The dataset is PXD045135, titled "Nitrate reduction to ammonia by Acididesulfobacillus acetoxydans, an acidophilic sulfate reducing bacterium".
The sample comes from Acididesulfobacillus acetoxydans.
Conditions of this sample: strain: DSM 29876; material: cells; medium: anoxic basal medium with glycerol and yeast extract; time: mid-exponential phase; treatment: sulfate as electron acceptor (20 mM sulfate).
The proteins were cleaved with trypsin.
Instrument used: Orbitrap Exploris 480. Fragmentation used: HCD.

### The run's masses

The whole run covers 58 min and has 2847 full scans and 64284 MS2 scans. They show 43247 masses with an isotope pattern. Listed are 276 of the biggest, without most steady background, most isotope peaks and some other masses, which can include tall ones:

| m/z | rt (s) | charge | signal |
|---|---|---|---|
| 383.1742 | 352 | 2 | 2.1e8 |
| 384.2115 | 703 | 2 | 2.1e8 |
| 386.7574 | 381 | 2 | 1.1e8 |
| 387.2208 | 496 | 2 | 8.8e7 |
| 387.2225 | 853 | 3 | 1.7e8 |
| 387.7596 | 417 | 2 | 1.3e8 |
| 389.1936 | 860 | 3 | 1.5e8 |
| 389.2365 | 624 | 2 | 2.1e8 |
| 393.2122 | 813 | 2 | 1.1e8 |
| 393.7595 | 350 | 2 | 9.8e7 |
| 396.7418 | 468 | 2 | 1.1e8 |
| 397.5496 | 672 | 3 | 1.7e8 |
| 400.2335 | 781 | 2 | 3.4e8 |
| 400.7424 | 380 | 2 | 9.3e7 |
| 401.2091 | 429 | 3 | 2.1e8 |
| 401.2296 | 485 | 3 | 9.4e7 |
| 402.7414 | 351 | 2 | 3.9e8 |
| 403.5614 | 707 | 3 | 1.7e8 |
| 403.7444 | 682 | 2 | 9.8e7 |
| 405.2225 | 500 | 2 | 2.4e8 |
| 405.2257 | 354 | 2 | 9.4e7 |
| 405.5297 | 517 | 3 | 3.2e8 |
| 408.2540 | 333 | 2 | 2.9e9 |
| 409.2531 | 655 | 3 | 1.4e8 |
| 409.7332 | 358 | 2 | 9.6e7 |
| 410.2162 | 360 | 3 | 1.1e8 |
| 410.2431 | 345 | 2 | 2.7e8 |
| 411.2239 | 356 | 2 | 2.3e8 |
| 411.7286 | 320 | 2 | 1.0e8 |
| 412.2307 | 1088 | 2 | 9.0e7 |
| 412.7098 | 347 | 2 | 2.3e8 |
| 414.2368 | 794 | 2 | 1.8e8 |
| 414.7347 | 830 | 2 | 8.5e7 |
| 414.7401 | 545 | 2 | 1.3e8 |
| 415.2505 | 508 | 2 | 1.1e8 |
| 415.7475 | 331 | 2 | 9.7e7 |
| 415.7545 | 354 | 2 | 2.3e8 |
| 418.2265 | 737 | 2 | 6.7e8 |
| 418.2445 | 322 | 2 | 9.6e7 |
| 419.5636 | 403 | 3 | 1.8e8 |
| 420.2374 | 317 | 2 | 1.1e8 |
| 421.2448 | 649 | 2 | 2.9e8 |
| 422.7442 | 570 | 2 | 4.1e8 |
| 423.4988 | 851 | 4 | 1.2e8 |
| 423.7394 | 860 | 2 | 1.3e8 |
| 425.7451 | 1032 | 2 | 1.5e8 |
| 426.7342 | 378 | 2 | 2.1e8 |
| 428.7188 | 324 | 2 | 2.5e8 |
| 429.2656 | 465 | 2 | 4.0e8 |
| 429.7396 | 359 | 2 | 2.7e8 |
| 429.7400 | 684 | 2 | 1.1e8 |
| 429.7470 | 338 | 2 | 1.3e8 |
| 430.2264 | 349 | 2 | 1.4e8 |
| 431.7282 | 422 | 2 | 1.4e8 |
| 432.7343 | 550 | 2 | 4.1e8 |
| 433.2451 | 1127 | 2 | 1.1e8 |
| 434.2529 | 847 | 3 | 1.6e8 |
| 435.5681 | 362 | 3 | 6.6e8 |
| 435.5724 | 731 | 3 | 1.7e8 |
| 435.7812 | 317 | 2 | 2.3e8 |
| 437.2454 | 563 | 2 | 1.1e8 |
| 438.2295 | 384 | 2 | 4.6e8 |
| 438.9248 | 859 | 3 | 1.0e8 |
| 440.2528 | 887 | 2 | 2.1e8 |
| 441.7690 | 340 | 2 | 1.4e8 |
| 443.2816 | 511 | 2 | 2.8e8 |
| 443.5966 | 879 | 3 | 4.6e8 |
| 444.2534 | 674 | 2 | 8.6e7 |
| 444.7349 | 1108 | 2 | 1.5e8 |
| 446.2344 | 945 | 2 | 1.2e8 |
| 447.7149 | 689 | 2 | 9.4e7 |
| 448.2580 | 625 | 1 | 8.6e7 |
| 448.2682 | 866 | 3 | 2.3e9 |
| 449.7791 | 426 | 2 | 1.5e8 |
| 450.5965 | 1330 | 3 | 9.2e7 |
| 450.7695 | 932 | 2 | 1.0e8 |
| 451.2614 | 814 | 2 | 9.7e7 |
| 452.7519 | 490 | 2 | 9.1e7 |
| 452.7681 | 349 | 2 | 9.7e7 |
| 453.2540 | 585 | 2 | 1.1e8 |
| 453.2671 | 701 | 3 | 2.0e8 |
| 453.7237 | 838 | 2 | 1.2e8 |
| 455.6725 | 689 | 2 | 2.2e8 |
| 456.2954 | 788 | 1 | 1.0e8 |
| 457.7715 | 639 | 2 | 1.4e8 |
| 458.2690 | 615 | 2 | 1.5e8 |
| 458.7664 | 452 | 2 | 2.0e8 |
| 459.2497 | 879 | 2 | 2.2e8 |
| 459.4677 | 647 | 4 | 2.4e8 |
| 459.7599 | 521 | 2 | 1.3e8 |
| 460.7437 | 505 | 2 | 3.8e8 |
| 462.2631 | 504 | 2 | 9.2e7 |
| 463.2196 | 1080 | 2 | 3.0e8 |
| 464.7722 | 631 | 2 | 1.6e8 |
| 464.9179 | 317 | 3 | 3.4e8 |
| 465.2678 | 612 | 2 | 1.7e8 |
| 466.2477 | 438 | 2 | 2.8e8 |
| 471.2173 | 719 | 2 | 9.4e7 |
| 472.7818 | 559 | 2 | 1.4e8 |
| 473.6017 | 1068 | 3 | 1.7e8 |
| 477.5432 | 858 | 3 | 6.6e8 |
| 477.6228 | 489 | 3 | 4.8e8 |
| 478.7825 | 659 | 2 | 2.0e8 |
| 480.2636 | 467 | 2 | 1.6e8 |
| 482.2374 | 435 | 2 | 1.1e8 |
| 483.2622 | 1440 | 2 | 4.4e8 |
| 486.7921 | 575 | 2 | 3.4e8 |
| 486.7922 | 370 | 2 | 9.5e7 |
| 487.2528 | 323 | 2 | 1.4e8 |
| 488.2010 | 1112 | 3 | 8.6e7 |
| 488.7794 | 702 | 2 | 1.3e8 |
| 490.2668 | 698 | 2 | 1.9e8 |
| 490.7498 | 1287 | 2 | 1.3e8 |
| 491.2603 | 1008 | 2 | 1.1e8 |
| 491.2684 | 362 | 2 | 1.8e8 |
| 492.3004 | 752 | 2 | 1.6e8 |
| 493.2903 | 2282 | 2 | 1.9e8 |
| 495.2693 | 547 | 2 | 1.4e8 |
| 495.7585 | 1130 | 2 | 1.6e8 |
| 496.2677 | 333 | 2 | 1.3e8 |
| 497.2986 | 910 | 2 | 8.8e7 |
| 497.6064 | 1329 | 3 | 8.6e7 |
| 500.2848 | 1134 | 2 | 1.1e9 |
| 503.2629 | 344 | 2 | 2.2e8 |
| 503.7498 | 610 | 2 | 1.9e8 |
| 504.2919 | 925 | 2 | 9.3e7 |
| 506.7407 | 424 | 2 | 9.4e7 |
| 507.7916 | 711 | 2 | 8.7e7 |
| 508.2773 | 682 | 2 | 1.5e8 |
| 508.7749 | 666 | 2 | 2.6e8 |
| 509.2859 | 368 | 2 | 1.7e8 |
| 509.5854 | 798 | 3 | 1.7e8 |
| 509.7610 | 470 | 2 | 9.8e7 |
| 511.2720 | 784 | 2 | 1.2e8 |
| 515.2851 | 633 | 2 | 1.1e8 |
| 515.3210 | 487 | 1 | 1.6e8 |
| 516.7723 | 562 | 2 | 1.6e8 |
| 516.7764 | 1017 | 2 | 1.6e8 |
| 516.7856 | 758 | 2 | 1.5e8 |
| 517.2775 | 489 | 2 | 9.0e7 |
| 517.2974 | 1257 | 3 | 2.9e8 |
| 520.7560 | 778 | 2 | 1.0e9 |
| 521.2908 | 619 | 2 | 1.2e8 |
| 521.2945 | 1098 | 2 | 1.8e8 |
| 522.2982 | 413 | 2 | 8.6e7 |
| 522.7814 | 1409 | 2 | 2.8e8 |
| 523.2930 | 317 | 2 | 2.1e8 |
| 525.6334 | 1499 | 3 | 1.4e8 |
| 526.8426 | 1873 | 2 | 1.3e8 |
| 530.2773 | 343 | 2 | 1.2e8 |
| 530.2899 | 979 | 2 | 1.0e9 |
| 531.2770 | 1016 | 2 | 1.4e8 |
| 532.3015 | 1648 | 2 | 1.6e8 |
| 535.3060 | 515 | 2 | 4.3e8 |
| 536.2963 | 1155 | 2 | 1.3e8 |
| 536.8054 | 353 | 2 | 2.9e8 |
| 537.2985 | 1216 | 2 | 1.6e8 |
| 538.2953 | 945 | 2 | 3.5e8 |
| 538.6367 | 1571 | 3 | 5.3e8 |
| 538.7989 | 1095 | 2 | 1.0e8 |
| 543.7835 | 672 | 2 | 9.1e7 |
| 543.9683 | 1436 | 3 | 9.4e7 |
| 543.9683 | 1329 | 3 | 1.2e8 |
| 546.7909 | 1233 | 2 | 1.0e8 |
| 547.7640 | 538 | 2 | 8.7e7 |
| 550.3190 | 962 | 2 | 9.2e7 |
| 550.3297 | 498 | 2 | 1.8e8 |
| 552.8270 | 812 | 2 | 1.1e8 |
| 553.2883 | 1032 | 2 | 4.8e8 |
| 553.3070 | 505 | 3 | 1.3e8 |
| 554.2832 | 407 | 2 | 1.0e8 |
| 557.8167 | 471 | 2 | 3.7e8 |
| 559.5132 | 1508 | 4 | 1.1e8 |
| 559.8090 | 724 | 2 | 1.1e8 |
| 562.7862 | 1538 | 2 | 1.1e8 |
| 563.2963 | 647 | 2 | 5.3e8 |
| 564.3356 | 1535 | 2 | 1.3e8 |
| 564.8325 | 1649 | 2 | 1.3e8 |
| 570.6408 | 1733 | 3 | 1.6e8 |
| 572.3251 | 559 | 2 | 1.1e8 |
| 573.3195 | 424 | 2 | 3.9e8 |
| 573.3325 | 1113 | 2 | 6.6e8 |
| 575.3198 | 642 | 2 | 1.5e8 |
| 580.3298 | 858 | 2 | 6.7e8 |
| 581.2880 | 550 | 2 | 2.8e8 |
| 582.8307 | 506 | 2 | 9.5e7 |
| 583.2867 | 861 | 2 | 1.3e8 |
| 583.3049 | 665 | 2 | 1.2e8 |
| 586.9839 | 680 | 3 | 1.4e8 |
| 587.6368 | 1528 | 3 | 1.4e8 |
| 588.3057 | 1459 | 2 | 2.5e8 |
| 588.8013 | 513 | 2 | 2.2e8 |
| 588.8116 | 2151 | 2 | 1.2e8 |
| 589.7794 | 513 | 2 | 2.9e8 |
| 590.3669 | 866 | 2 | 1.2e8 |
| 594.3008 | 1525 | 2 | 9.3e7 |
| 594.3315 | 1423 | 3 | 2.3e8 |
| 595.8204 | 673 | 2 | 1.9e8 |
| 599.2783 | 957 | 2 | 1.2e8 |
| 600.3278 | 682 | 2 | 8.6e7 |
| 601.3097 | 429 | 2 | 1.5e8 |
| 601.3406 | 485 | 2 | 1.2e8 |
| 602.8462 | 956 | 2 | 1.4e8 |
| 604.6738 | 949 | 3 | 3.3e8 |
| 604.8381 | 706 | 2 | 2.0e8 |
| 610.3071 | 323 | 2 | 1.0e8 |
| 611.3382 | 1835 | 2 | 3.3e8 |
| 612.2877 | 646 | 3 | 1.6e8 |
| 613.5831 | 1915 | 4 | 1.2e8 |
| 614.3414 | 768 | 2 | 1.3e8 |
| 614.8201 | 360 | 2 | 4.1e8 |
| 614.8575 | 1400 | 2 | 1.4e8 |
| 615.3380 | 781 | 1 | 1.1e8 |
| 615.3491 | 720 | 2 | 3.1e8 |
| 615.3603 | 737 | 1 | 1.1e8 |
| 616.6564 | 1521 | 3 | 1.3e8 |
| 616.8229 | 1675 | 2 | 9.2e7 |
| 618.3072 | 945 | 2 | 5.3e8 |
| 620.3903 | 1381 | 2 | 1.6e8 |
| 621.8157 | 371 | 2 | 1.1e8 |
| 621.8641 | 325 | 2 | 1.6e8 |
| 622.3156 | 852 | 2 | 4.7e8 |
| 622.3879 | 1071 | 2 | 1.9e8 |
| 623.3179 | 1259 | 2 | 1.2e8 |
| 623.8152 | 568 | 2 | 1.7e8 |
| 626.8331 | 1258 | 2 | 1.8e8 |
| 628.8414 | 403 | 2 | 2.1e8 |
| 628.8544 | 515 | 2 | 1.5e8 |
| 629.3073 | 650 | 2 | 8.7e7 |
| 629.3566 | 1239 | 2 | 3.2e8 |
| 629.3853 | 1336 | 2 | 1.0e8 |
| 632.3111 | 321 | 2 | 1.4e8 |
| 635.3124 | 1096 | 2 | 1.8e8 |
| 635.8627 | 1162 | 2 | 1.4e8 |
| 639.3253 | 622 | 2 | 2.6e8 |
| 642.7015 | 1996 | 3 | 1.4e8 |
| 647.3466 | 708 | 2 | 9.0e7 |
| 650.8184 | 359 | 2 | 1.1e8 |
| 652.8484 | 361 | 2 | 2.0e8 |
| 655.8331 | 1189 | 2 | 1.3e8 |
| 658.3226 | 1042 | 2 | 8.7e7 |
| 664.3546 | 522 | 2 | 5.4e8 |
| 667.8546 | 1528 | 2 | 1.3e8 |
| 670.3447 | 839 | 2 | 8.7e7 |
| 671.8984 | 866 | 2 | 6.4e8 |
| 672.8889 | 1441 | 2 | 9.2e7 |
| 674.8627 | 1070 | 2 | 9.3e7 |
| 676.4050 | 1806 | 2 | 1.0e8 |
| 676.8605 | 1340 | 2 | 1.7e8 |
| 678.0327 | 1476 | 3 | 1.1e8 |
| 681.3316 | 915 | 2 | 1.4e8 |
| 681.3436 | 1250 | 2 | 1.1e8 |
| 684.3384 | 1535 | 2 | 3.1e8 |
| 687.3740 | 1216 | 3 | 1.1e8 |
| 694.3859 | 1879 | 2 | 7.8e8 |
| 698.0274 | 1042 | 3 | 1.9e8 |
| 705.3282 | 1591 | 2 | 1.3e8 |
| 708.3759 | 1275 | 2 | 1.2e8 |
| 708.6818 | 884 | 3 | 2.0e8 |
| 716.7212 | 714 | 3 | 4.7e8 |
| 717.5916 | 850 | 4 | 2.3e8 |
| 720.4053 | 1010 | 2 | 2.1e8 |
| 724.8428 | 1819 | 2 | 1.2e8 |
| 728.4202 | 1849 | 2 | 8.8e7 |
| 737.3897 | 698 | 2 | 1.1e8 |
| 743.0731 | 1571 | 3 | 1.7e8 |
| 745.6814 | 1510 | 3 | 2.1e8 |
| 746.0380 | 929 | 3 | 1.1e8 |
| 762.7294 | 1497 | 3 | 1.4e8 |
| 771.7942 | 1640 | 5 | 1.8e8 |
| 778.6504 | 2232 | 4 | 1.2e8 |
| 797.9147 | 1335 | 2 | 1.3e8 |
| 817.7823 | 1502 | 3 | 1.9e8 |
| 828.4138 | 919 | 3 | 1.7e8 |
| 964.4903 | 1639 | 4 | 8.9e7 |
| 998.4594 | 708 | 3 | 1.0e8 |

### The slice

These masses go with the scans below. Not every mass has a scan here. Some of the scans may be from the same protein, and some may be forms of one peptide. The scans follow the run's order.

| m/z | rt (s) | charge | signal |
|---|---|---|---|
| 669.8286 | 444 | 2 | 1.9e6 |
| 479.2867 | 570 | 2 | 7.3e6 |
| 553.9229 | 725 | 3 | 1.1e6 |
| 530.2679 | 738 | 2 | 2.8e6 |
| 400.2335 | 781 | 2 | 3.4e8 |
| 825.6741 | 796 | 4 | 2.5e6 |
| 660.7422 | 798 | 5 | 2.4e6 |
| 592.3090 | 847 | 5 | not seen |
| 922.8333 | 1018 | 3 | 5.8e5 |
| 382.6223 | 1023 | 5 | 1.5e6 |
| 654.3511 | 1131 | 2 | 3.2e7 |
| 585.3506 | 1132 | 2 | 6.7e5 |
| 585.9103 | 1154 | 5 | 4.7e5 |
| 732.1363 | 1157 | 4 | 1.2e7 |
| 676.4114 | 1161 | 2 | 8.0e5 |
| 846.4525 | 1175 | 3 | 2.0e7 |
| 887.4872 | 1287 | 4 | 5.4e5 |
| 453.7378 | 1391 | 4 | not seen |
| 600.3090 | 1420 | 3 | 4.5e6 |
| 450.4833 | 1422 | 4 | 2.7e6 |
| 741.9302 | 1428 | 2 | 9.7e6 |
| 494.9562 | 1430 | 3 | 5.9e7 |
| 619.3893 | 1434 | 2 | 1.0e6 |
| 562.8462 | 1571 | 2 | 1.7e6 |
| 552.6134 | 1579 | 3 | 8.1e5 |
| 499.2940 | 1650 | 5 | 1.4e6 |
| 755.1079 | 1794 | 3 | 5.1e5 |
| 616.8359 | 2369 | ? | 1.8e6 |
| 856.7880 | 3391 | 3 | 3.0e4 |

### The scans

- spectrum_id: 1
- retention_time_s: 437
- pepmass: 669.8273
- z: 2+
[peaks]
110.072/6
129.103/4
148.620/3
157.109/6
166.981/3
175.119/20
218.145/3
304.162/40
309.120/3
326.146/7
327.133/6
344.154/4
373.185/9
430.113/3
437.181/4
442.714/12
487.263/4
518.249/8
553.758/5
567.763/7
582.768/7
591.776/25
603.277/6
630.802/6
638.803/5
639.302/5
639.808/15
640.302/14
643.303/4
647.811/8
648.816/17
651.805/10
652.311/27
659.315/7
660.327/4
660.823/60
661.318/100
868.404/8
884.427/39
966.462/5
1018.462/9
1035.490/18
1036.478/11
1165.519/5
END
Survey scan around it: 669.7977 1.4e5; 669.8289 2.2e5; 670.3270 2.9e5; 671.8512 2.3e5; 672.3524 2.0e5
Shortlist: {"RTDYERVDER": "secure"}
Peak assignments: y1-H2O (157.109), y1 (175.119), y2 (304.162), b3 (373.185), y4 (518.249), b9++ (582.768), y9++ (591.776), p-H2O++ (660.823), p-NH3++ (661.318), y7 (966.462), b8-NH3 (1018.462), b8 (1035.490), y9-NH3 (1165.519)

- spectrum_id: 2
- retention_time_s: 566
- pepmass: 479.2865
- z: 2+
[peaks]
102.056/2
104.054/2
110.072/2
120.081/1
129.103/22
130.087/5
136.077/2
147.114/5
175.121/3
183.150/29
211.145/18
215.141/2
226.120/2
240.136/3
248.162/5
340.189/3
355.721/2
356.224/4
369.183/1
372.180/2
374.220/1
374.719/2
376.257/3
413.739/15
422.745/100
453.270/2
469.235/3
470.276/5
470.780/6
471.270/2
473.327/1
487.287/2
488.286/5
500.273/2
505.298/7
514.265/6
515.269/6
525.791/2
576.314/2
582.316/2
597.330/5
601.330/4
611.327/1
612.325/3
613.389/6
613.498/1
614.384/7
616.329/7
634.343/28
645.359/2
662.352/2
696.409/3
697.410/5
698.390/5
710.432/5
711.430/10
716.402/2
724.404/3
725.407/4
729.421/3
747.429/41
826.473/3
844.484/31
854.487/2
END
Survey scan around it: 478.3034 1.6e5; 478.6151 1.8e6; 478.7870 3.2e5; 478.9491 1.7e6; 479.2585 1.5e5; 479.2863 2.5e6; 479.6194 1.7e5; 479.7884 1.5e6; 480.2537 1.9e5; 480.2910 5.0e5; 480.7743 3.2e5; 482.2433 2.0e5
Shortlist: {"LPLEEKTK": "secure"}
Peak assignments: imm. E (102.056), y1-H2O (129.103), y1-NH3 (130.087), y1 (147.114), a2 (183.150), b2 (211.145), y2 (248.162), internal PLE (340.189), internal LEE (372.180), y6++ (374.220), y3 (376.257), y7-H2O++ (413.739), y7++ (422.745), b4 (453.270), internal PLEE (469.235), p-H2O++ (470.276), p-NH3++ (470.780), y4-H2O (487.287), internal LEEK (500.273), y4 (505.298), b5 (582.316), internal PLEEK (597.330), y5-H2O (616.329), y5 (634.343), y6-H2O (729.421), y6 (747.429), y7-H2O (826.473), y7 (844.484)

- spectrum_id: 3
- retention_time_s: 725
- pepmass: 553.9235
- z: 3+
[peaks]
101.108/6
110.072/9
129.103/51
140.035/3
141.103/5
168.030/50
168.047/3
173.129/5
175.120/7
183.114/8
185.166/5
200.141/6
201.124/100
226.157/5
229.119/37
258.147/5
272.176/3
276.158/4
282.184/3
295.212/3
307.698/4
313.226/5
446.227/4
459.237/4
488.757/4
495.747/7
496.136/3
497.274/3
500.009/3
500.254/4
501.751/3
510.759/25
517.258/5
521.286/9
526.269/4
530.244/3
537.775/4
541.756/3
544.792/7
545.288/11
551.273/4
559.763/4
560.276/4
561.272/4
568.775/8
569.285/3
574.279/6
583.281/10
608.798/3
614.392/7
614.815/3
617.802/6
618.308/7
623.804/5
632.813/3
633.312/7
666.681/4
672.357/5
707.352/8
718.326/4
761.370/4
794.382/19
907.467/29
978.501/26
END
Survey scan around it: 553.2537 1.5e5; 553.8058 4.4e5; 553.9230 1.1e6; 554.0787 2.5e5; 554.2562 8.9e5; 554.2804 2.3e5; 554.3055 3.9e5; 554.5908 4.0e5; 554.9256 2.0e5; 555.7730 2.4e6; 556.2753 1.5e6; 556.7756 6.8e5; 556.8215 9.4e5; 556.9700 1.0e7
Shortlist: no peptide assigned

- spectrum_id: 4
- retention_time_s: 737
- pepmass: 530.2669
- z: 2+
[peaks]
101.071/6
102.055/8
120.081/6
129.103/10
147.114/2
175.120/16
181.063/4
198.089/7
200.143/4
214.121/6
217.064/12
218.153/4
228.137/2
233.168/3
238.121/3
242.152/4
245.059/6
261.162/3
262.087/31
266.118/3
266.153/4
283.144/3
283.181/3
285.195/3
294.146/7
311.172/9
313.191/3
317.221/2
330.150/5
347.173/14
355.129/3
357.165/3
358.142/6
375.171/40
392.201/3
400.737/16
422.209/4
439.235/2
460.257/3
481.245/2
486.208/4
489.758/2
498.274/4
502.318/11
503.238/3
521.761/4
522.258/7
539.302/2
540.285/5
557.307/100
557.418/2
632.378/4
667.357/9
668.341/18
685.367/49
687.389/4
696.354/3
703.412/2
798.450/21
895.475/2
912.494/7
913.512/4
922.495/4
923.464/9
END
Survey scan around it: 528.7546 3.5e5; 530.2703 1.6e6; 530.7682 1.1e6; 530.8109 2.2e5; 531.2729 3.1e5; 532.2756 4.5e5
Shortlist: {"M[Oxidation]NIQPLGDR": "secure"}
Peak assignments: imm. Q (101.071), y1 (175.120), b2-CH4SO (198.089), internal NI (228.137), internal IQ (242.152), b2-NH3 (245.059), b2 (262.087), b3-CH4SO (311.172), y3 (347.173), b3-NH3 (358.142), b3 (375.171), b4-CH4SO (439.235), y4 (460.257), b4-NH3 (486.208), y5-NH3 (540.285), y5 (557.307), y6-H2O (667.357), y6-NH3 (668.341), y6 (685.367), y7 (798.450), y8-NH3 (895.475), y8 (912.494)

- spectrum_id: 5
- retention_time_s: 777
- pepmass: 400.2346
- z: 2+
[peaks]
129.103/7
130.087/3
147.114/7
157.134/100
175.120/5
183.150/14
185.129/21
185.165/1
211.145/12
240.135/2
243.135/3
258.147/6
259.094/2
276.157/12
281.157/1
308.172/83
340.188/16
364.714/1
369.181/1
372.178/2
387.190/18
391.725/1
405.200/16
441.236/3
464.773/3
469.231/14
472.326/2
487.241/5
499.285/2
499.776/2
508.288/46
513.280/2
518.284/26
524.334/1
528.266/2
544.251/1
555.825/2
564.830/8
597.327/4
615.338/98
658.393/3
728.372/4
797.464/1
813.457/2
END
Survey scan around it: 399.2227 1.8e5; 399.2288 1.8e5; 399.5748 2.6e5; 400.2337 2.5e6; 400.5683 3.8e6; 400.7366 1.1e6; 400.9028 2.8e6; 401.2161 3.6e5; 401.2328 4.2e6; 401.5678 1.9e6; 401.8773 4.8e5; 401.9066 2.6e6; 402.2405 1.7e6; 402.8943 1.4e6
Shortlist: {"ALPLEEK": "secure"}
Peak assignments: y1-H2O (129.103), y1-NH3 (130.087), y1 (147.114), a2 (157.134), internal LP-CO (183.150), b2 (185.129), internal LP (211.145), internal LE (243.135), y2-H2O (258.147), internal EE (259.094), y2 (276.157), y5++ (308.172), internal PLE (340.188), y6++ (364.714), internal LEE (372.178), y3-H2O (387.190), p-NH3++ (391.725), y3 (405.200), internal PLEE (469.231), y4 (518.284), y5-H2O (597.327), y5 (615.338)

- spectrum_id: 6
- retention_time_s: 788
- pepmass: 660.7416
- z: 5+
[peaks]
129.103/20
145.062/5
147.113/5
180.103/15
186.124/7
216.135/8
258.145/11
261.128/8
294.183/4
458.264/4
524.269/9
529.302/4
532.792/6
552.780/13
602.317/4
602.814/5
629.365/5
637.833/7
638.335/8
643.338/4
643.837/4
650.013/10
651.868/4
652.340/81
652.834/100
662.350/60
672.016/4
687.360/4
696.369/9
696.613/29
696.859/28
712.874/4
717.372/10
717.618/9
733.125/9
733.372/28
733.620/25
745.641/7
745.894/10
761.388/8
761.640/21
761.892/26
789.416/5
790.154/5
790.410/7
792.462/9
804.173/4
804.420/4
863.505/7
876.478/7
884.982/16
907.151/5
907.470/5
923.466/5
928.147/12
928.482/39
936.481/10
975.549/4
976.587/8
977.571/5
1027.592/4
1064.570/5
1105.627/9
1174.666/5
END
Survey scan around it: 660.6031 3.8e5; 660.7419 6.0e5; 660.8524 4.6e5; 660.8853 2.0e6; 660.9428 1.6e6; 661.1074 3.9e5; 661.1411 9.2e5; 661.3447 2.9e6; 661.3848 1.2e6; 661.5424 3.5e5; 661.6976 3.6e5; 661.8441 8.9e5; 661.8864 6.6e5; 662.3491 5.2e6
Shortlist: {"SGIIM[Oxidation]PDTAKEKPQEGEVVAVGPGKM[Oxidation]EKGER": "probable"}
Peak assignments: b2 (145.062), b3 (258.145), y9++ (524.269), y10++ (552.780), y11++ (602.317), y11++ M+1 (602.814), y12++ (637.833), y12++ M+1 (638.335), y30^5 (643.338), y13++ (687.360), y26+++ (928.147)
Probable co-eluting peptide: SKELAGKEALFK (2+, m/z 660.88): y1 (147.113), b2 (216.135), y2 (294.183), b4 (458.264), b5 (529.302), y7 (792.462), y8 (863.505), y9 (976.587), y10 (1105.627)

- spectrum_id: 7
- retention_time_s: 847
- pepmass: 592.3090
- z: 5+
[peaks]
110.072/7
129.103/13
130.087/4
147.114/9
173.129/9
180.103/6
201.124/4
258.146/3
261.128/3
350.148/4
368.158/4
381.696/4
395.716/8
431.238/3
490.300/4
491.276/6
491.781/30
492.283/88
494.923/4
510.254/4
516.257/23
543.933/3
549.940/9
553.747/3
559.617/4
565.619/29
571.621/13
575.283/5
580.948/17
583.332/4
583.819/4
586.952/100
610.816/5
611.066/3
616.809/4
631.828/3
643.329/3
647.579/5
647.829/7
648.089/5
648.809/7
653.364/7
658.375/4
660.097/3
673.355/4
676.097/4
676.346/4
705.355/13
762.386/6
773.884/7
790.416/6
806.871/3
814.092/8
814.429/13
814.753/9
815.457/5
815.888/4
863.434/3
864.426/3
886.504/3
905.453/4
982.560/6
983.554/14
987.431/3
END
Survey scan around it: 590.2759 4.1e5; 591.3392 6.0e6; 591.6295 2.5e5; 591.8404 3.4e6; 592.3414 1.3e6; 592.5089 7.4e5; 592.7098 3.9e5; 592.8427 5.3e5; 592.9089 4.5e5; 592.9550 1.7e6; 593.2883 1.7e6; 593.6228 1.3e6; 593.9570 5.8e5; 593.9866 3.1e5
Relative to scan 6, the neutral mass is about 342.16 Da lighter. Recurring here: scan 6's b3. Shifted by that mass, divided by the ion's charge: that scan's y10++ to 381.696 (y7++ here), y26+++ to 814.092 (y23+++ here).
Shortlist: {"SGIIM[Oxidation]PDTAKEKPQEGEVVAVGPGKM[Oxidation]EK": "uncertain"}
Peak assignments: y1-H2O (129.103), y1-NH3 (130.087), y1 (147.114), b3 (258.146), y7++ (381.696), y18+++ (643.329), y7 (762.386), y23+++ (814.092), y23+++ M+1 (814.429)
Probable co-eluting peptide: ETHLM[Oxidation]MLDHYSQKK (3+, m/z 592.95): b3 (368.158), y4 (490.300), y5 (653.364), y7 (905.453), b8 (987.431)

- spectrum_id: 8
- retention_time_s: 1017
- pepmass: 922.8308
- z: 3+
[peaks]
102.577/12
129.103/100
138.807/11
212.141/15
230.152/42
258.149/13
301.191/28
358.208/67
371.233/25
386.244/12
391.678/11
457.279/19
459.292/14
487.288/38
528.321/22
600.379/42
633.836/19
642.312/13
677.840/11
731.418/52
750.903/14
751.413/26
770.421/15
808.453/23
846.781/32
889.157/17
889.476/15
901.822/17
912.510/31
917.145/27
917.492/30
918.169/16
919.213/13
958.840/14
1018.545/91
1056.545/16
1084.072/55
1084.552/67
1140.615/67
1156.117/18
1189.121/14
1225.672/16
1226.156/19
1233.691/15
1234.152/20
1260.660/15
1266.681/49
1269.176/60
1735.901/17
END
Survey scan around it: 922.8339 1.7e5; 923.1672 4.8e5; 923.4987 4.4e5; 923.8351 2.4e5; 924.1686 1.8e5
Shortlist: {"TKSGIIMPDTAKEKPQEGEVVAVGPGK": "probable"}
Peak assignments: y1-H2O (129.103), b2-H2O (212.141), b2 (230.152), internal KE (258.149), y3 (301.191), y4 (358.208), internal SGII (371.233), internal KEK (386.244), y5 (457.279), b5 (487.288), y6 (528.321), b6 (600.379), y13++ (633.836), internal PDTAKE (642.312), b7 (731.418), b14++ (750.903), y26+++ (889.157), y10 (912.510), p-NH3+++ (917.145), y20++ (1018.545), y21++ (1084.072), y22++ (1140.615), y24++ (1225.672), y25-NH3++ (1260.660), y13 (1266.681), y25++ (1269.176)

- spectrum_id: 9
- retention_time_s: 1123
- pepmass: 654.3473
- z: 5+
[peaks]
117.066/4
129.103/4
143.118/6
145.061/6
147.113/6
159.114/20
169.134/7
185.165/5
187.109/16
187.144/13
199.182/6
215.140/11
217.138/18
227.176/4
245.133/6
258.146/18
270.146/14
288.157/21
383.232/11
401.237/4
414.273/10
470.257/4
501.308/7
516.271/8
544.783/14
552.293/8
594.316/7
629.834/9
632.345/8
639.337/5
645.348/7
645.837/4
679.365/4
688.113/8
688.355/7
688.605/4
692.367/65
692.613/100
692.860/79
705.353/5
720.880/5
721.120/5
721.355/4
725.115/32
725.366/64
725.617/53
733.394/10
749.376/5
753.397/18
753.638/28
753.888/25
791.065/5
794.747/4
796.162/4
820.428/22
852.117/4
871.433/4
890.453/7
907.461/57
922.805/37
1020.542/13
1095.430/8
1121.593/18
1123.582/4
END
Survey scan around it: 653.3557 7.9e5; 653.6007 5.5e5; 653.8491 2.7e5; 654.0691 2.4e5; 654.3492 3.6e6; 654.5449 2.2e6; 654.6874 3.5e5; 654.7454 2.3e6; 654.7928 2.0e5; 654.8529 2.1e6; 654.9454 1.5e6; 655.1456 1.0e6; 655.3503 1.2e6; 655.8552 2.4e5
Shortlist: {"SGIIMPDTAKEKPQEGEVVAVGPGKMEKGER": "probable"}
Peak assignments: a2 (117.066), b2 (145.061), b3 (258.146), y9++ (516.271), y10++ (544.783), y11++ (594.316), y12++ (629.834), y13++ (679.365), y6 (749.376), y22+++ (794.747), y24+++ (852.117), y25+++ (890.453), y26+++ (922.805)
Probable co-eluting peptide: SVTLSSTMSPAVK (2+, m/z 654.35): y1 (147.113), b2 (187.109), b3 (288.157), y4 (414.273), y5 (501.308), y6 (632.345), y7 (733.394), y8 (820.428), y9 (907.461), y10 (1020.542), y11 (1121.593)

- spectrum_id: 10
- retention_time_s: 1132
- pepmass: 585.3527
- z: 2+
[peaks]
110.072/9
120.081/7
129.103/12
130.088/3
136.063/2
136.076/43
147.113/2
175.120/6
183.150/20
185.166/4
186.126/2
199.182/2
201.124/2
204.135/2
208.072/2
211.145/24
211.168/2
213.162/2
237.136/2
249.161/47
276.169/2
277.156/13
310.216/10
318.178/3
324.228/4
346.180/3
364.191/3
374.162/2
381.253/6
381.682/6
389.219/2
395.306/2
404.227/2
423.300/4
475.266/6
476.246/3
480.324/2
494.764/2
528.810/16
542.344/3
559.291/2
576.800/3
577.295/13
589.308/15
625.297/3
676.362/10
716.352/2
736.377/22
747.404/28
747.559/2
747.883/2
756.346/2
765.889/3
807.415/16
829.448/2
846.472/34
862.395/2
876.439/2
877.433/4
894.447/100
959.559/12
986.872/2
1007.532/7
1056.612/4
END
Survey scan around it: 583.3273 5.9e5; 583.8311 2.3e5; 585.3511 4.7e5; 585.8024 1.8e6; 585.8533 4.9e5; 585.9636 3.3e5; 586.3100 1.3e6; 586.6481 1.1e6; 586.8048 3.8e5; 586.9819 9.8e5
Shortlist: {"IPIVAVTGTNGK": "secure"}
Peak assignments: y1-H2O (129.103), y1-NH3 (130.088), y1 (147.113), a2 (183.150), y2-H2O (186.126), y2 (204.135), b2 (211.145), internal PIV (310.216), y3 (318.178), b3 (324.228), internal PIVA (381.253), a4 (395.306), b4 (423.300), y5 (476.246), internal PIVAV (480.324), y11++ (528.810), y6-H2O (559.291), y6 (577.295), y7 (676.362), y8 (747.404), y9-NH3 (829.448), y9 (846.472), y10 (959.559), y11 (1056.612)
Probable co-eluting peptide: YLSAFNAQTR (2+, m/z 585.80): y1 (175.120), y2 (276.169), b2 (277.156), b3 (364.191), y3 (404.227), y4 (475.266), y5 (589.308), y6 (736.377), y7 (807.415), y8 (894.447), y9 (1007.532)

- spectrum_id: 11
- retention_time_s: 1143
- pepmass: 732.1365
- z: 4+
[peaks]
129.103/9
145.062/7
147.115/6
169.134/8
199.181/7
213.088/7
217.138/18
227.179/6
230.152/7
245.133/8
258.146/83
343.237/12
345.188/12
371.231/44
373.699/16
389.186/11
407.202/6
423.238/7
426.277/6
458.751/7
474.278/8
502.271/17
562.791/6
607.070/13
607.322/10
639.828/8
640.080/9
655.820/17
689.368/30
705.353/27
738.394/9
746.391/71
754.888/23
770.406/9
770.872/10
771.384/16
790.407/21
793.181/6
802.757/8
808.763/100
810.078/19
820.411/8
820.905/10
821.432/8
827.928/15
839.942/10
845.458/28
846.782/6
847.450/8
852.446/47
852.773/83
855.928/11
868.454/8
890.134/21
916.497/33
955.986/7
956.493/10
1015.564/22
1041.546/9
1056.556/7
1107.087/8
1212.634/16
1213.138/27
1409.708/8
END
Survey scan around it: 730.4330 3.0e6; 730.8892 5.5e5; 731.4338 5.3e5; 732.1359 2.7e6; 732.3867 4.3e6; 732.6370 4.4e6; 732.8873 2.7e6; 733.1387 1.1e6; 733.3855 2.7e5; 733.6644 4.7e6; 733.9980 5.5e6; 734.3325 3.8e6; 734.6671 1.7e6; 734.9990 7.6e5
Against scan 9, this peptide measures about 342.18 Da lighter. Recurring here: scan 9's b2 and b3. Shifted by that mass, divided by the ion's charge: scan 9's y6 to 407.202 (y3 here), y9++ to 345.188 (y6++ here), y10++ to 373.699 (y7++ here), y12++ to 458.751 (y9++ here).
Shortlist: {"SGIIMPDTAKEKPQEGEVVAVGPGKMEK": "probable"}
Peak assignments: y1-H2O (129.103), b2 (145.062), y1 (147.115), internal II-CO (199.181), internal PD (213.088), internal IM-CO (217.138), internal II (227.179), a3 (230.152), internal IM (245.133), b3 (258.146), a4 (343.237), y6++ (345.188), b4 (371.231), y7++ (373.699), y3-H2O (389.186), y3 (407.202), y8++ (423.238), y9++ (458.751), a5 (474.278), b5 (502.271), y6 (689.368), y7 (746.391), y15-H2O++ (770.406), y23+++ (808.763), y16++ (827.928), y8 (845.458), y24+++ (852.446), y24+++ M+1 (852.773), y25+++ (890.134), y9 (916.497), b18++ (955.986), y18++ (956.493), y10 (1015.564), y23++ (1212.634), y23++ M+1 (1213.138)

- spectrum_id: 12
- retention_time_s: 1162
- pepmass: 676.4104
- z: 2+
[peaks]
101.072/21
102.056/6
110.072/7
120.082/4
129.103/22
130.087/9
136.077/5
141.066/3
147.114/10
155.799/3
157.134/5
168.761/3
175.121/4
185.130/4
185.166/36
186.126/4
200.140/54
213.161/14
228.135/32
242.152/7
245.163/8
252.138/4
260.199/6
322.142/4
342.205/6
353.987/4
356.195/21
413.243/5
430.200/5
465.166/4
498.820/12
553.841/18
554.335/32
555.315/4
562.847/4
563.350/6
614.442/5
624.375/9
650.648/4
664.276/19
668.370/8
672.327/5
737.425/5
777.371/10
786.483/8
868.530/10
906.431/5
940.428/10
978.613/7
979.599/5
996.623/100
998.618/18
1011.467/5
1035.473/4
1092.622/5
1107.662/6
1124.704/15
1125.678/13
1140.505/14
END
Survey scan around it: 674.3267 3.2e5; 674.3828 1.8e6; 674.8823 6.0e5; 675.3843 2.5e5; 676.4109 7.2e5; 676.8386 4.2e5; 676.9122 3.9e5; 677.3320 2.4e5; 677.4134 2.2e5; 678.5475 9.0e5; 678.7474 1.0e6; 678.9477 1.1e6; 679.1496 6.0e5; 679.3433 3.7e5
Shortlist: {"NIQPLGDRVVIK": "secure"}
Peak assignments: imm. Q (101.072), y1-H2O (129.103), y1-NH3 (130.087), y1 (147.114), a2 (200.140), b2 (228.135), internal IQ (242.152), y2 (260.199), b3 (356.195), y9++ (498.820), y10-H2O++ (553.841), y10-NH3++ (554.335), y10++ (562.847), y5 (614.442), y7 (786.483), y9-H2O (978.613), y9-NH3 (979.599), y9 (996.623), b10 (1092.622), y10-NH3 (1107.662)
Probable co-eluting peptide: VIEAYLGKEDES (2+, m/z 676.84): b2 (213.161), b3 (342.205), b4 (413.243), y7 (777.371), y8 (940.428), y9 (1011.467)

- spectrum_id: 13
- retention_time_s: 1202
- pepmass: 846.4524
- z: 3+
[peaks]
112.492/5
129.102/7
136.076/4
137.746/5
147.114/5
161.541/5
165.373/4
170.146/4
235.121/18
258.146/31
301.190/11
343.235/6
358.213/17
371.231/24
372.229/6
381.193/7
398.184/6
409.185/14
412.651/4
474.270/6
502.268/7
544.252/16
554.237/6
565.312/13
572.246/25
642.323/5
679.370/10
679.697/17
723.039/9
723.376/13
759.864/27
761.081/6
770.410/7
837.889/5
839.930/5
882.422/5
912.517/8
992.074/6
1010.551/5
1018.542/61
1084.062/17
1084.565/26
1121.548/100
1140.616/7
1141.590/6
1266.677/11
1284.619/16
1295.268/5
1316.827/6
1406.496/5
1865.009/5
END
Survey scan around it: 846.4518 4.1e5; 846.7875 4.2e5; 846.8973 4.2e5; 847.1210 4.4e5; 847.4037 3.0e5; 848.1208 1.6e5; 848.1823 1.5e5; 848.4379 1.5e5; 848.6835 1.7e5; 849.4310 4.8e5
Relative to scan 8, this peptide measures about 229.14 Da lighter. The peaks in common include scan 8's y3, y4, y10, y13, y20++, y21++ and y22++. Shifted by that mass: that scan's b5 to 258.146 (b3 here).
Shortlist: {"SGIIMPDTAKEKPQEGEVVAVGPGK": "probable"}
Peak assignments: y1-H2O (129.102), y1 (147.114), b3 (258.146), y3 (301.190), a4 (343.235), y4 (358.213), b4 (371.231), b5 (502.268), y10 (912.517), y20++ (1018.542), y21++ (1084.062), y21++ M+1 (1084.565), y22++ (1140.616), y13 (1266.677)
Probable co-eluting peptide: SSPHYPAAAMDGYAVR (2+, m/z 846.90): b4 (409.185), y5 (565.312), b5 (572.246), b9 (882.422), y11 (1121.548), y12 (1284.619)

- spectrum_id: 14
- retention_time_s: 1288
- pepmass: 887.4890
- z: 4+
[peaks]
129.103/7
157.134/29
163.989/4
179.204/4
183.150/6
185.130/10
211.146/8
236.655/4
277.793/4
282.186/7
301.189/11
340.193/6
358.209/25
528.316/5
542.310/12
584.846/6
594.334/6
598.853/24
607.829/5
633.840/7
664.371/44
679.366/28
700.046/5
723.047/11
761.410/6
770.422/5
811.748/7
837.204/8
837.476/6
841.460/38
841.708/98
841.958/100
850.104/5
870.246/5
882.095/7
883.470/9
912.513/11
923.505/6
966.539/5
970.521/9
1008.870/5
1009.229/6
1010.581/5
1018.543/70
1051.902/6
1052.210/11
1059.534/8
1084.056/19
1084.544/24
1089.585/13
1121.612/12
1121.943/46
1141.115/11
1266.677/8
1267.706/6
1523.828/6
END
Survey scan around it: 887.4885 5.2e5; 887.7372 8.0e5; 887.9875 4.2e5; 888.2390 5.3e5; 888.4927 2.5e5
Against scan 8, this peptide measures about 780.46 Da heavier. Shared peaks include scan 8's y3, y4, y6, y10, y13, y13++, y20++ and y21++. Moved by the same mass, divided by the ion's charge: scan 8's b14++ to 1141.115 (b21++ here).
Shortlist: {"ALPLEEKTKSGIIMPDTAKEKPQEGEVVAVGPGK": "probable"}
Peak assignments: y1-H2O (129.103), a2 (157.134), b2 (185.130), b3 (282.186), y3 (301.189), y4 (358.209), y6 (528.316), y13++ (633.840), y20+++ (679.366), y21+++ (723.047), y9-H2O (837.476), y32++++ (841.460), y32++++ M+1 (841.708), y32++++ M+2 (841.958), y10 (912.513), b9 (1010.581), y20++ (1018.543), y21++ (1084.056), y32+++ (1121.612), y32+++ M+1 (1121.943), b21++ (1141.115), y13 (1266.677), b12 (1267.706), y15 (1523.828)

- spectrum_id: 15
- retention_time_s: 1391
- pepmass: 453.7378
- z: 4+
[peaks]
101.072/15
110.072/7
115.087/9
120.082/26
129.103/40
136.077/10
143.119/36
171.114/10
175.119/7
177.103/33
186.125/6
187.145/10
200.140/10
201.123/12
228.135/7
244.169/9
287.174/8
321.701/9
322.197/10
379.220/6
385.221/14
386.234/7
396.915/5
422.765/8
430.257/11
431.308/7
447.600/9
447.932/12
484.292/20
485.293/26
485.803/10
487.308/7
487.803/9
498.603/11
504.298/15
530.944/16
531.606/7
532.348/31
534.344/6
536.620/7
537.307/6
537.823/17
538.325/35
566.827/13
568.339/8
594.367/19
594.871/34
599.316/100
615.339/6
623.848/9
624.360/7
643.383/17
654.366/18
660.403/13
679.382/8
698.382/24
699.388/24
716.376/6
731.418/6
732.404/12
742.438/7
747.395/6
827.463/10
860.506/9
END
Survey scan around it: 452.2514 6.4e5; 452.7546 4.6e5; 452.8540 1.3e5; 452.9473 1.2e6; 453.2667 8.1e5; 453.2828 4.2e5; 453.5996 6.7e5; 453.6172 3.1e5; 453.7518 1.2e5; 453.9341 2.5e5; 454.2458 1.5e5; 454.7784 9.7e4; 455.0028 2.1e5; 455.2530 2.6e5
Shortlist: {"GFNGEGDKYLGVPFRR": "secure"}
Peak assignments: imm. F (120.082), imm. Y (136.077), y1 (175.119), a2 (177.103), y7++ (422.765), y13+++ (498.603), y8++ (504.298), y14+++ (536.620), y9++ (568.339), y11++ (654.366), y6 (731.418), y13++ (747.395)
Probable co-eluting peptide: RIDVDVQTGKVK (3+, m/z 453.26): b3 (385.221), b4 (484.292), y5 (532.348), b5 (599.316), y6 (660.403), b6 (698.382)

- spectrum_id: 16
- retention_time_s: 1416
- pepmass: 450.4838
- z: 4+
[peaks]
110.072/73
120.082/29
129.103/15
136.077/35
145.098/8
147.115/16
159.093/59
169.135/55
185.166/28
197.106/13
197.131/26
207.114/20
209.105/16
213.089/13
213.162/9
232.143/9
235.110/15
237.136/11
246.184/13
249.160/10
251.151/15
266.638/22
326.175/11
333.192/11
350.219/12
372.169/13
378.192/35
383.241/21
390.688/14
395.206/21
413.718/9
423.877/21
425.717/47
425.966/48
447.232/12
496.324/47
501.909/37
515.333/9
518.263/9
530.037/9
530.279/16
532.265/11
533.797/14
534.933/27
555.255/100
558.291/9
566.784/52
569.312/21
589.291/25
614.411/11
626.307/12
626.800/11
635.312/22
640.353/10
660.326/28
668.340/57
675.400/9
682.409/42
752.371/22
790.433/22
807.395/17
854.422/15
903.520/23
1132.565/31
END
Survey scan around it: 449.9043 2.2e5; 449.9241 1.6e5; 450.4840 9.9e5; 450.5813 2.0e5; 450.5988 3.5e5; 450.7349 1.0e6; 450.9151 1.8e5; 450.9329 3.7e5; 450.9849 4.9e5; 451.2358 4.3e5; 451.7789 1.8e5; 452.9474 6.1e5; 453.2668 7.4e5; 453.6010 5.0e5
Shortlist: {"VPVYAHPDLFAGHYGR": "secure"}
Peak assignments: imm. H (110.072), imm. F (120.082), imm. Y (136.077), a2 (169.135), b2 (197.131), internal YA-CO (207.114), internal AH (209.105), internal PD (213.089), y2 (232.143), internal YA (235.110), y4++ (266.638), internal PDL (326.175), internal YAH (372.169), y10+++ (378.192), y3 (395.206), y11+++ (423.877), y15++++ (425.717), y15++++ M+1 (425.966), y13+++ (501.909), y9++ (518.263), y4 (532.265), y14+++ (534.933), y10++ (566.784), y5 (589.291), y11-H2O++ (626.307), y11-NH3++ (626.800), y11++ (635.312), y6 (660.326), y13++ (752.371), y7 (807.395), y10 (1132.565)

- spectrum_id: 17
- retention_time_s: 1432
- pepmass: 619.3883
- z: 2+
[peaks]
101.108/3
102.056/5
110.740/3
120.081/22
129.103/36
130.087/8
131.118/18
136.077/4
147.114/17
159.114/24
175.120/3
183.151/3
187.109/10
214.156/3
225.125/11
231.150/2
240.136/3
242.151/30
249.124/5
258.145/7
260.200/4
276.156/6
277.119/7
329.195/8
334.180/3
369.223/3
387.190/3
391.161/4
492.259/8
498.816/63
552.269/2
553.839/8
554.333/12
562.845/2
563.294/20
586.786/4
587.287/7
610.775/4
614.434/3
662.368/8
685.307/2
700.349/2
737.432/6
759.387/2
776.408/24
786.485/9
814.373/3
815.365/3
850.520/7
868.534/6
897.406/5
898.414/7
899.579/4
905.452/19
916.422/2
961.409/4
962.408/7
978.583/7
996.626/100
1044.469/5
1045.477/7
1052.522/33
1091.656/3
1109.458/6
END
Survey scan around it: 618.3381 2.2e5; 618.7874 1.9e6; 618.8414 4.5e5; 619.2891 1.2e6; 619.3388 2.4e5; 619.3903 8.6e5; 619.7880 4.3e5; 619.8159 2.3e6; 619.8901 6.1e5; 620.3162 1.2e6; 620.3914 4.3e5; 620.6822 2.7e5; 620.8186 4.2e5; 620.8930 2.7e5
Against scan 12, the neutral mass is about 114.04 Da lighter. Shared peaks include scan 12's y1, y2, y5, y7, y9, y9++ and y10++. Moved by the same mass: that scan's b3 to 242.151 (b2 here), b10 to 978.583 (b9 here).
Shortlist: {"IQPLGDRVVIK": "secure"}
Peak assignments: imm. K (101.108), y1-H2O (129.103), y1-NH3 (130.087), y1 (147.114), a2 (214.156), b2-NH3 (225.125), b2 (242.151), y2 (260.200), y9++ (498.816), y10-H2O++ (553.839), y10-NH3++ (554.333), y10++ (562.845), y5 (614.434), y7 (786.485), y8 (899.579), b9 (978.583), y9 (996.626), b10 (1091.656)

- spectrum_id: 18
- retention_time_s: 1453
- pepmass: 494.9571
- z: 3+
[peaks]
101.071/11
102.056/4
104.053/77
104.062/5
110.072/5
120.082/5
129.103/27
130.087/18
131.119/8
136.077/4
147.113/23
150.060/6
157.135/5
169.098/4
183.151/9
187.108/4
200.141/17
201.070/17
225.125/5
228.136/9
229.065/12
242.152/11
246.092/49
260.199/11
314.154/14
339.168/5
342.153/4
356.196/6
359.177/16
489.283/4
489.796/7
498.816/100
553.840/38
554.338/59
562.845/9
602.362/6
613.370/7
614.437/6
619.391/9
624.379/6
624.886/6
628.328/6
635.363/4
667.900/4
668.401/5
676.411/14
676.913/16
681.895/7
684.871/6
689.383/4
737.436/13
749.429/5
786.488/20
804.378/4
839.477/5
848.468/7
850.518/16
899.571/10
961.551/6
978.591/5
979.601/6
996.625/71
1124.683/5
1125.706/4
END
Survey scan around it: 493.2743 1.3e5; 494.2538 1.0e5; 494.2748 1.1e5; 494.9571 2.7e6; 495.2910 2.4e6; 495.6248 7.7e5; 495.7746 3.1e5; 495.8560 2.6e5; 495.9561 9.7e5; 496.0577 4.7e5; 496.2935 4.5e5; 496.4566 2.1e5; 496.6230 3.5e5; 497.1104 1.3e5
Against scan 12, the neutral mass is about 131.04 Da heavier. The peaks in common include scan 12's y1, y2, y5, y7, y9, y9++ and y10++. Shifted by that mass: scan 12's b2 to 359.177 (b3 here).
Shortlist: {"MNIQPLGDRVVIK": "secure"}
Peak assignments: imm. Q (101.071), imm. M (104.053), y1-H2O (129.103), y1-NH3 (130.087), y1 (147.113), internal NI-CO (200.141), internal NI (228.136), b2-NH3 (229.065), internal IQ (242.152), b2 (246.092), y2 (260.199), b3-NH3 (342.153), internal NIQ (356.196), b3 (359.177), p-NH3+++ (489.283), y9++ (498.816), y10-H2O++ (553.840), y10-NH3++ (554.338), y10++ (562.845), y5 (614.437), y11++ (619.391), y12-NH3++ (667.900), y12-NH3++ M+1 (668.401), y12++ (676.411), y12++ M+1 (676.913), y7 (786.488), y8 (899.571), y9-NH3 (979.601), y9 (996.625), y10 (1124.683)

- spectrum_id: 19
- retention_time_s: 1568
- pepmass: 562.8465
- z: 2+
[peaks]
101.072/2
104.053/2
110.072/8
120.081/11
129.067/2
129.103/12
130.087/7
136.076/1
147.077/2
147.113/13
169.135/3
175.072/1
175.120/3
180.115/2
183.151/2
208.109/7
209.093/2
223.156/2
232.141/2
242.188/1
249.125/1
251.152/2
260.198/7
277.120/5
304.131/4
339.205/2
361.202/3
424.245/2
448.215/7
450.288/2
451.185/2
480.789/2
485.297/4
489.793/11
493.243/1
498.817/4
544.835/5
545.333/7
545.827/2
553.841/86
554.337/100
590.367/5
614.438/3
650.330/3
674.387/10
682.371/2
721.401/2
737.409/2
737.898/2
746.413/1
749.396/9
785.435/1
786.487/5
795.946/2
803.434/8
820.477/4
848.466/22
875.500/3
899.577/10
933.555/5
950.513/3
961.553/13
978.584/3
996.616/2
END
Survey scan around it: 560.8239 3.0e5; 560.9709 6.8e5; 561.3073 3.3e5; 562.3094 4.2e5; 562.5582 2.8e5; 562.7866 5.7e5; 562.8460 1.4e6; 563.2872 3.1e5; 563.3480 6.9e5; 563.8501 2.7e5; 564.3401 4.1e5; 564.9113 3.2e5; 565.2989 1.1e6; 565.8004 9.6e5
Relative to scan 17, the neutral mass is about 113.08 Da lighter. The peaks in common include scan 17's y1, y2, y5, y7, y8, y9 and y9++. Moved by the same mass: that scan's b10 to 978.584 (b9 here).
Shortlist: {"QPLGDRVVIK": "secure"}
Peak assignments: a1 (101.072), y1-H2O (129.103), y1-NH3 (130.087), y1 (147.113), b2-H2O (208.109), b2-NH3 (209.093), y2-H2O (242.188), y2 (260.198), b3 (339.205), b8-H2O++ (424.245), y8++ (450.288), b9-H2O++ (480.789), b9++ (489.793), b5-H2O (493.243), y9++ (498.817), p-H2O++ (553.841), p-NH3++ (554.337), y5 (614.438), b6-NH3 (650.330), b7-NH3 (749.396), y7 (786.487), b8-NH3 (848.466), y8 (899.577), b9-NH3 (961.553), b9 (978.584), y9 (996.616)

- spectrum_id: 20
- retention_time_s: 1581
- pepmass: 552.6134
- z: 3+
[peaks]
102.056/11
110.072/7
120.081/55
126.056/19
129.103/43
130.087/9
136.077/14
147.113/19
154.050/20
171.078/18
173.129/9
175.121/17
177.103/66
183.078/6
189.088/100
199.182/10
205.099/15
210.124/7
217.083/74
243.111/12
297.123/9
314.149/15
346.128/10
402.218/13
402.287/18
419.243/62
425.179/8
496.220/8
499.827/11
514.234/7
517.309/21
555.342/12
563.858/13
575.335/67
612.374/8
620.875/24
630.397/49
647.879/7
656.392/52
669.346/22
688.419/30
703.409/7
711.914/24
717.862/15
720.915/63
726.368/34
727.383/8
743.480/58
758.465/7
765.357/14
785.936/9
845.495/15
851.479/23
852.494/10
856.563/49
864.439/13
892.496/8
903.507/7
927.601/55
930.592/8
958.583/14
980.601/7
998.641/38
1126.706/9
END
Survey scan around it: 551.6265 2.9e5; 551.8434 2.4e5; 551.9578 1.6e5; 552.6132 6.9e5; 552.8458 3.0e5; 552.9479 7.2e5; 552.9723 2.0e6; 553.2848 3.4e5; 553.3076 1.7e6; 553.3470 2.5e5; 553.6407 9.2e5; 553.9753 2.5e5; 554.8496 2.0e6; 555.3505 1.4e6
Shortlist: {"GFNGEGDKYLGVPFR": "secure"}
Peak assignments: imm. E (102.056), imm. F (120.081), imm. Y (136.077), y1 (175.121), a2 (177.103), b2 (205.099), y3++ (210.124), y3-NH3 (402.218), y3 (419.243), y5 (575.335), y12++ (669.346), y6 (688.419), y13-NH3++ (717.862), y13++ (726.368), y7 (851.479)
Probable co-eluting peptide: SEEANQAALLLDRVK (3+, m/z 552.97): y1 (147.113), b2 (217.083), b3 (346.128), y3 (402.287), y4 (517.309), y5 (630.397), y6 (743.480), y7 (856.563), y8 (927.601), y9 (998.641), y10 (1126.706)

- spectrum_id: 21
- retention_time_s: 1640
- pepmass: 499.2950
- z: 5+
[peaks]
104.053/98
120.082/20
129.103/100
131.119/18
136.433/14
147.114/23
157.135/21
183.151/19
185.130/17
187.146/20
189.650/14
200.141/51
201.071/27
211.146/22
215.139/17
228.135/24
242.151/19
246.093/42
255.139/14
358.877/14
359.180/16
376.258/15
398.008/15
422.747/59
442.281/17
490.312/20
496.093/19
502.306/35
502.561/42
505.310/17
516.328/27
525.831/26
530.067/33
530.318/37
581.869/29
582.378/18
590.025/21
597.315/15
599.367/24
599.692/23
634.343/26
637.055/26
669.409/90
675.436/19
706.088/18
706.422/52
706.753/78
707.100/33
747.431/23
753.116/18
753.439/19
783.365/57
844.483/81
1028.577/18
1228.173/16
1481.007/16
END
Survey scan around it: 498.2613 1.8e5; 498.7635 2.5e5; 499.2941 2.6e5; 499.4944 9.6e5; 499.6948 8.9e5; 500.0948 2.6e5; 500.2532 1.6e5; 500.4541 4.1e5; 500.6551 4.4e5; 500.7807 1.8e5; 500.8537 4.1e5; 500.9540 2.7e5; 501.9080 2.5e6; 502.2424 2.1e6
Relative to scan 18, this peptide measures about 1009.59 Da heavier. Shared peaks include that scan's b2, b3 and y1.
Shortlist: {"MNIQPLGDRVVIKALPLEEKTK": "probable"}
Peak assignments: imm. M (104.053), y1-H2O (129.103), y1 (147.114), b2 (246.093), b3 (359.180), y3 (376.258), y7++ (422.747), y16+++ (599.367), y5 (634.343), y17+++ (637.055), y18+++ (669.409), y6 (747.431), y7 (844.483)

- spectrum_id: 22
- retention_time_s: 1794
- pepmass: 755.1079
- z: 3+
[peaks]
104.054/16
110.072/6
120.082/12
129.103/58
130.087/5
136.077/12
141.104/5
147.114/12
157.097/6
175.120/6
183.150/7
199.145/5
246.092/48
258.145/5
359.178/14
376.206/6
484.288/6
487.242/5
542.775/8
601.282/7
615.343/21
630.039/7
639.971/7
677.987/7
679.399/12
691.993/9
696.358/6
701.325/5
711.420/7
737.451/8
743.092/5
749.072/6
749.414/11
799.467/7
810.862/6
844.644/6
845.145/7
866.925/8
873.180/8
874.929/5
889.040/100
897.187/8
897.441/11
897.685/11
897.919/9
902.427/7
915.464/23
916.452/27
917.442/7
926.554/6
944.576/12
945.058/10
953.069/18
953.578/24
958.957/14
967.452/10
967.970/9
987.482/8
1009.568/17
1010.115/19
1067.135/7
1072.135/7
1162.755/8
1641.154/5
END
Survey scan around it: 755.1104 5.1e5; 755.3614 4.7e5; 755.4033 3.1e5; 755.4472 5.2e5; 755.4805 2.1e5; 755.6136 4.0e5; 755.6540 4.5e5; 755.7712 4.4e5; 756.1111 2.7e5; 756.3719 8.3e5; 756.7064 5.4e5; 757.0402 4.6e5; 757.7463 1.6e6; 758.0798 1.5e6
Against scan 21, this peptide measures about 229.14 Da lighter. Recurring here: scan 21's b2, b3 and y1. Shifted by that mass: that scan's y7 to 615.343 (y5 here).
Shortlist: {"MNIQPLGDRVVIKALPLEEK": "probable"}
Peak assignments: imm. M (104.054), y1-H2O (129.103), y1-NH3 (130.087), y1 (147.114), b2 (246.092), y2-H2O (258.145), b3 (359.178), b4 (487.242), y5 (615.343), y19+++ (711.420), y7 (799.467), y16++ (889.040), y17++ (953.069), y17++ M+1 (953.578)

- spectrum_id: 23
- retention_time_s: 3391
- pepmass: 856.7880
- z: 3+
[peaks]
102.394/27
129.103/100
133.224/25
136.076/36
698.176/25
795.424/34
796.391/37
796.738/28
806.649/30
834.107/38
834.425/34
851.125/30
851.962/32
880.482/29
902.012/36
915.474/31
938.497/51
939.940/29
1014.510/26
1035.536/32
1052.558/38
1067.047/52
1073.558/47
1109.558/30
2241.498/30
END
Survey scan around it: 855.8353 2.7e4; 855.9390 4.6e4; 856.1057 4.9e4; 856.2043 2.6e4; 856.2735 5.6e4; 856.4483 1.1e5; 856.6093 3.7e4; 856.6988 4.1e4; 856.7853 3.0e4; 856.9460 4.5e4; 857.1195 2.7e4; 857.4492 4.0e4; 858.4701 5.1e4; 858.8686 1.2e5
Shortlist: no reliable match

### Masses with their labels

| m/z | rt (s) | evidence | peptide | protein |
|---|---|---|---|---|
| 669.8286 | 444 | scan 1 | RTDYERVDER | Metallo-beta-lactamase super protein (A0A8S0WLJ8) |
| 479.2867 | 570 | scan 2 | LPLEEKTK | groES |
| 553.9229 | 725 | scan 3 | unassigned | - |
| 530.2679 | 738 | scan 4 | M[Oxidation]NIQPLGDR | groES |
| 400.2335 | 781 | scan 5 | ALPLEEK | groES |
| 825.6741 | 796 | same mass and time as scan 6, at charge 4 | SGIIM[Oxidation]PDTAKEKPQEGEVVAVGPGKM[Oxidation]EKGER | groES |
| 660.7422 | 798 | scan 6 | SGIIM[Oxidation]PDTAKEKPQEGEVVAVGPGKM[Oxidation]EKGER | groES |
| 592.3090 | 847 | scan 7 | SGIIM[Oxidation]PDTAKEKPQEGEVVAVGPGKM[Oxidation]EK (uncertain) | groES, if the peptide is right |
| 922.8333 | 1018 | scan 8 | TKSGIIMPDTAKEKPQEGEVVAVGPGK | groES |
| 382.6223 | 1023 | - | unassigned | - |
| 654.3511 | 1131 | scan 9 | SGIIMPDTAKEKPQEGEVVAVGPGKMEKGER | groES |
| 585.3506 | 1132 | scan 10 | IPIVAVTGTNGK | Cyanophycin synthetase (A0A8S0XAI5) |
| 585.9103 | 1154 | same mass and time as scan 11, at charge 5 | SGIIMPDTAKEKPQEGEVVAVGPGKMEK | groES |
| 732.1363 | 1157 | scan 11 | SGIIMPDTAKEKPQEGEVVAVGPGKMEK | groES |
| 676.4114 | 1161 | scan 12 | NIQPLGDRVVIK | groES |
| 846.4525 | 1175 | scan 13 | SGIIMPDTAKEKPQEGEVVAVGPGK | groES |
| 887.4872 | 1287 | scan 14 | ALPLEEKTKSGIIMPDTAKEKPQEGEVVAVGPGK | groES |
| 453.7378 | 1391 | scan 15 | GFNGEGDKYLGVPFRR | Metallo-beta-lactamase super protein (A0A8S0WLJ8) |
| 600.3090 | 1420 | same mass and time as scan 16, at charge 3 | VPVYAHPDLFAGHYGR | Metallo-beta-lactamase super protein (A0A8S0WLJ8) |
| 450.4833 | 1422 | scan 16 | VPVYAHPDLFAGHYGR | Metallo-beta-lactamase super protein (A0A8S0WLJ8) |
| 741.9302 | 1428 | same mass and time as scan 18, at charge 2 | MNIQPLGDRVVIK | groES |
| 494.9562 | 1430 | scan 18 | MNIQPLGDRVVIK | groES |
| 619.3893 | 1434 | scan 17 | IQPLGDRVVIK | groES |
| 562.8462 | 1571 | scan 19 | QPLGDRVVIK | groES |
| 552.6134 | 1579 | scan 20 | GFNGEGDKYLGVPFR | Metallo-beta-lactamase super protein (A0A8S0WLJ8) |
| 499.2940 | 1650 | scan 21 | MNIQPLGDRVVIKALPLEEKTK | groES |
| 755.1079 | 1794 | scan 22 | MNIQPLGDRVVIKALPLEEK | groES |
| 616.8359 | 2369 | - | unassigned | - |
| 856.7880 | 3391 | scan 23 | unassigned | - |

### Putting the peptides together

- Scans 1, 15, 16 and 20: 4 peptides of Metallo-beta-lactamase super protein (DEACI_0683, A0A8S0WLJ8). These scans cover residues 86-117 and 149-158 of its 278 residues.
- Scans 2, 4, 5, 6, 8, 9, 11, 12, 13, 14, 17, 18, 19, 21 and 22: 14 peptides of Co-chaperonin GroES (groES, A0A8S0XB40). These scans cover residues 1-53 of its 94 residues. Scan 7 may belong here too.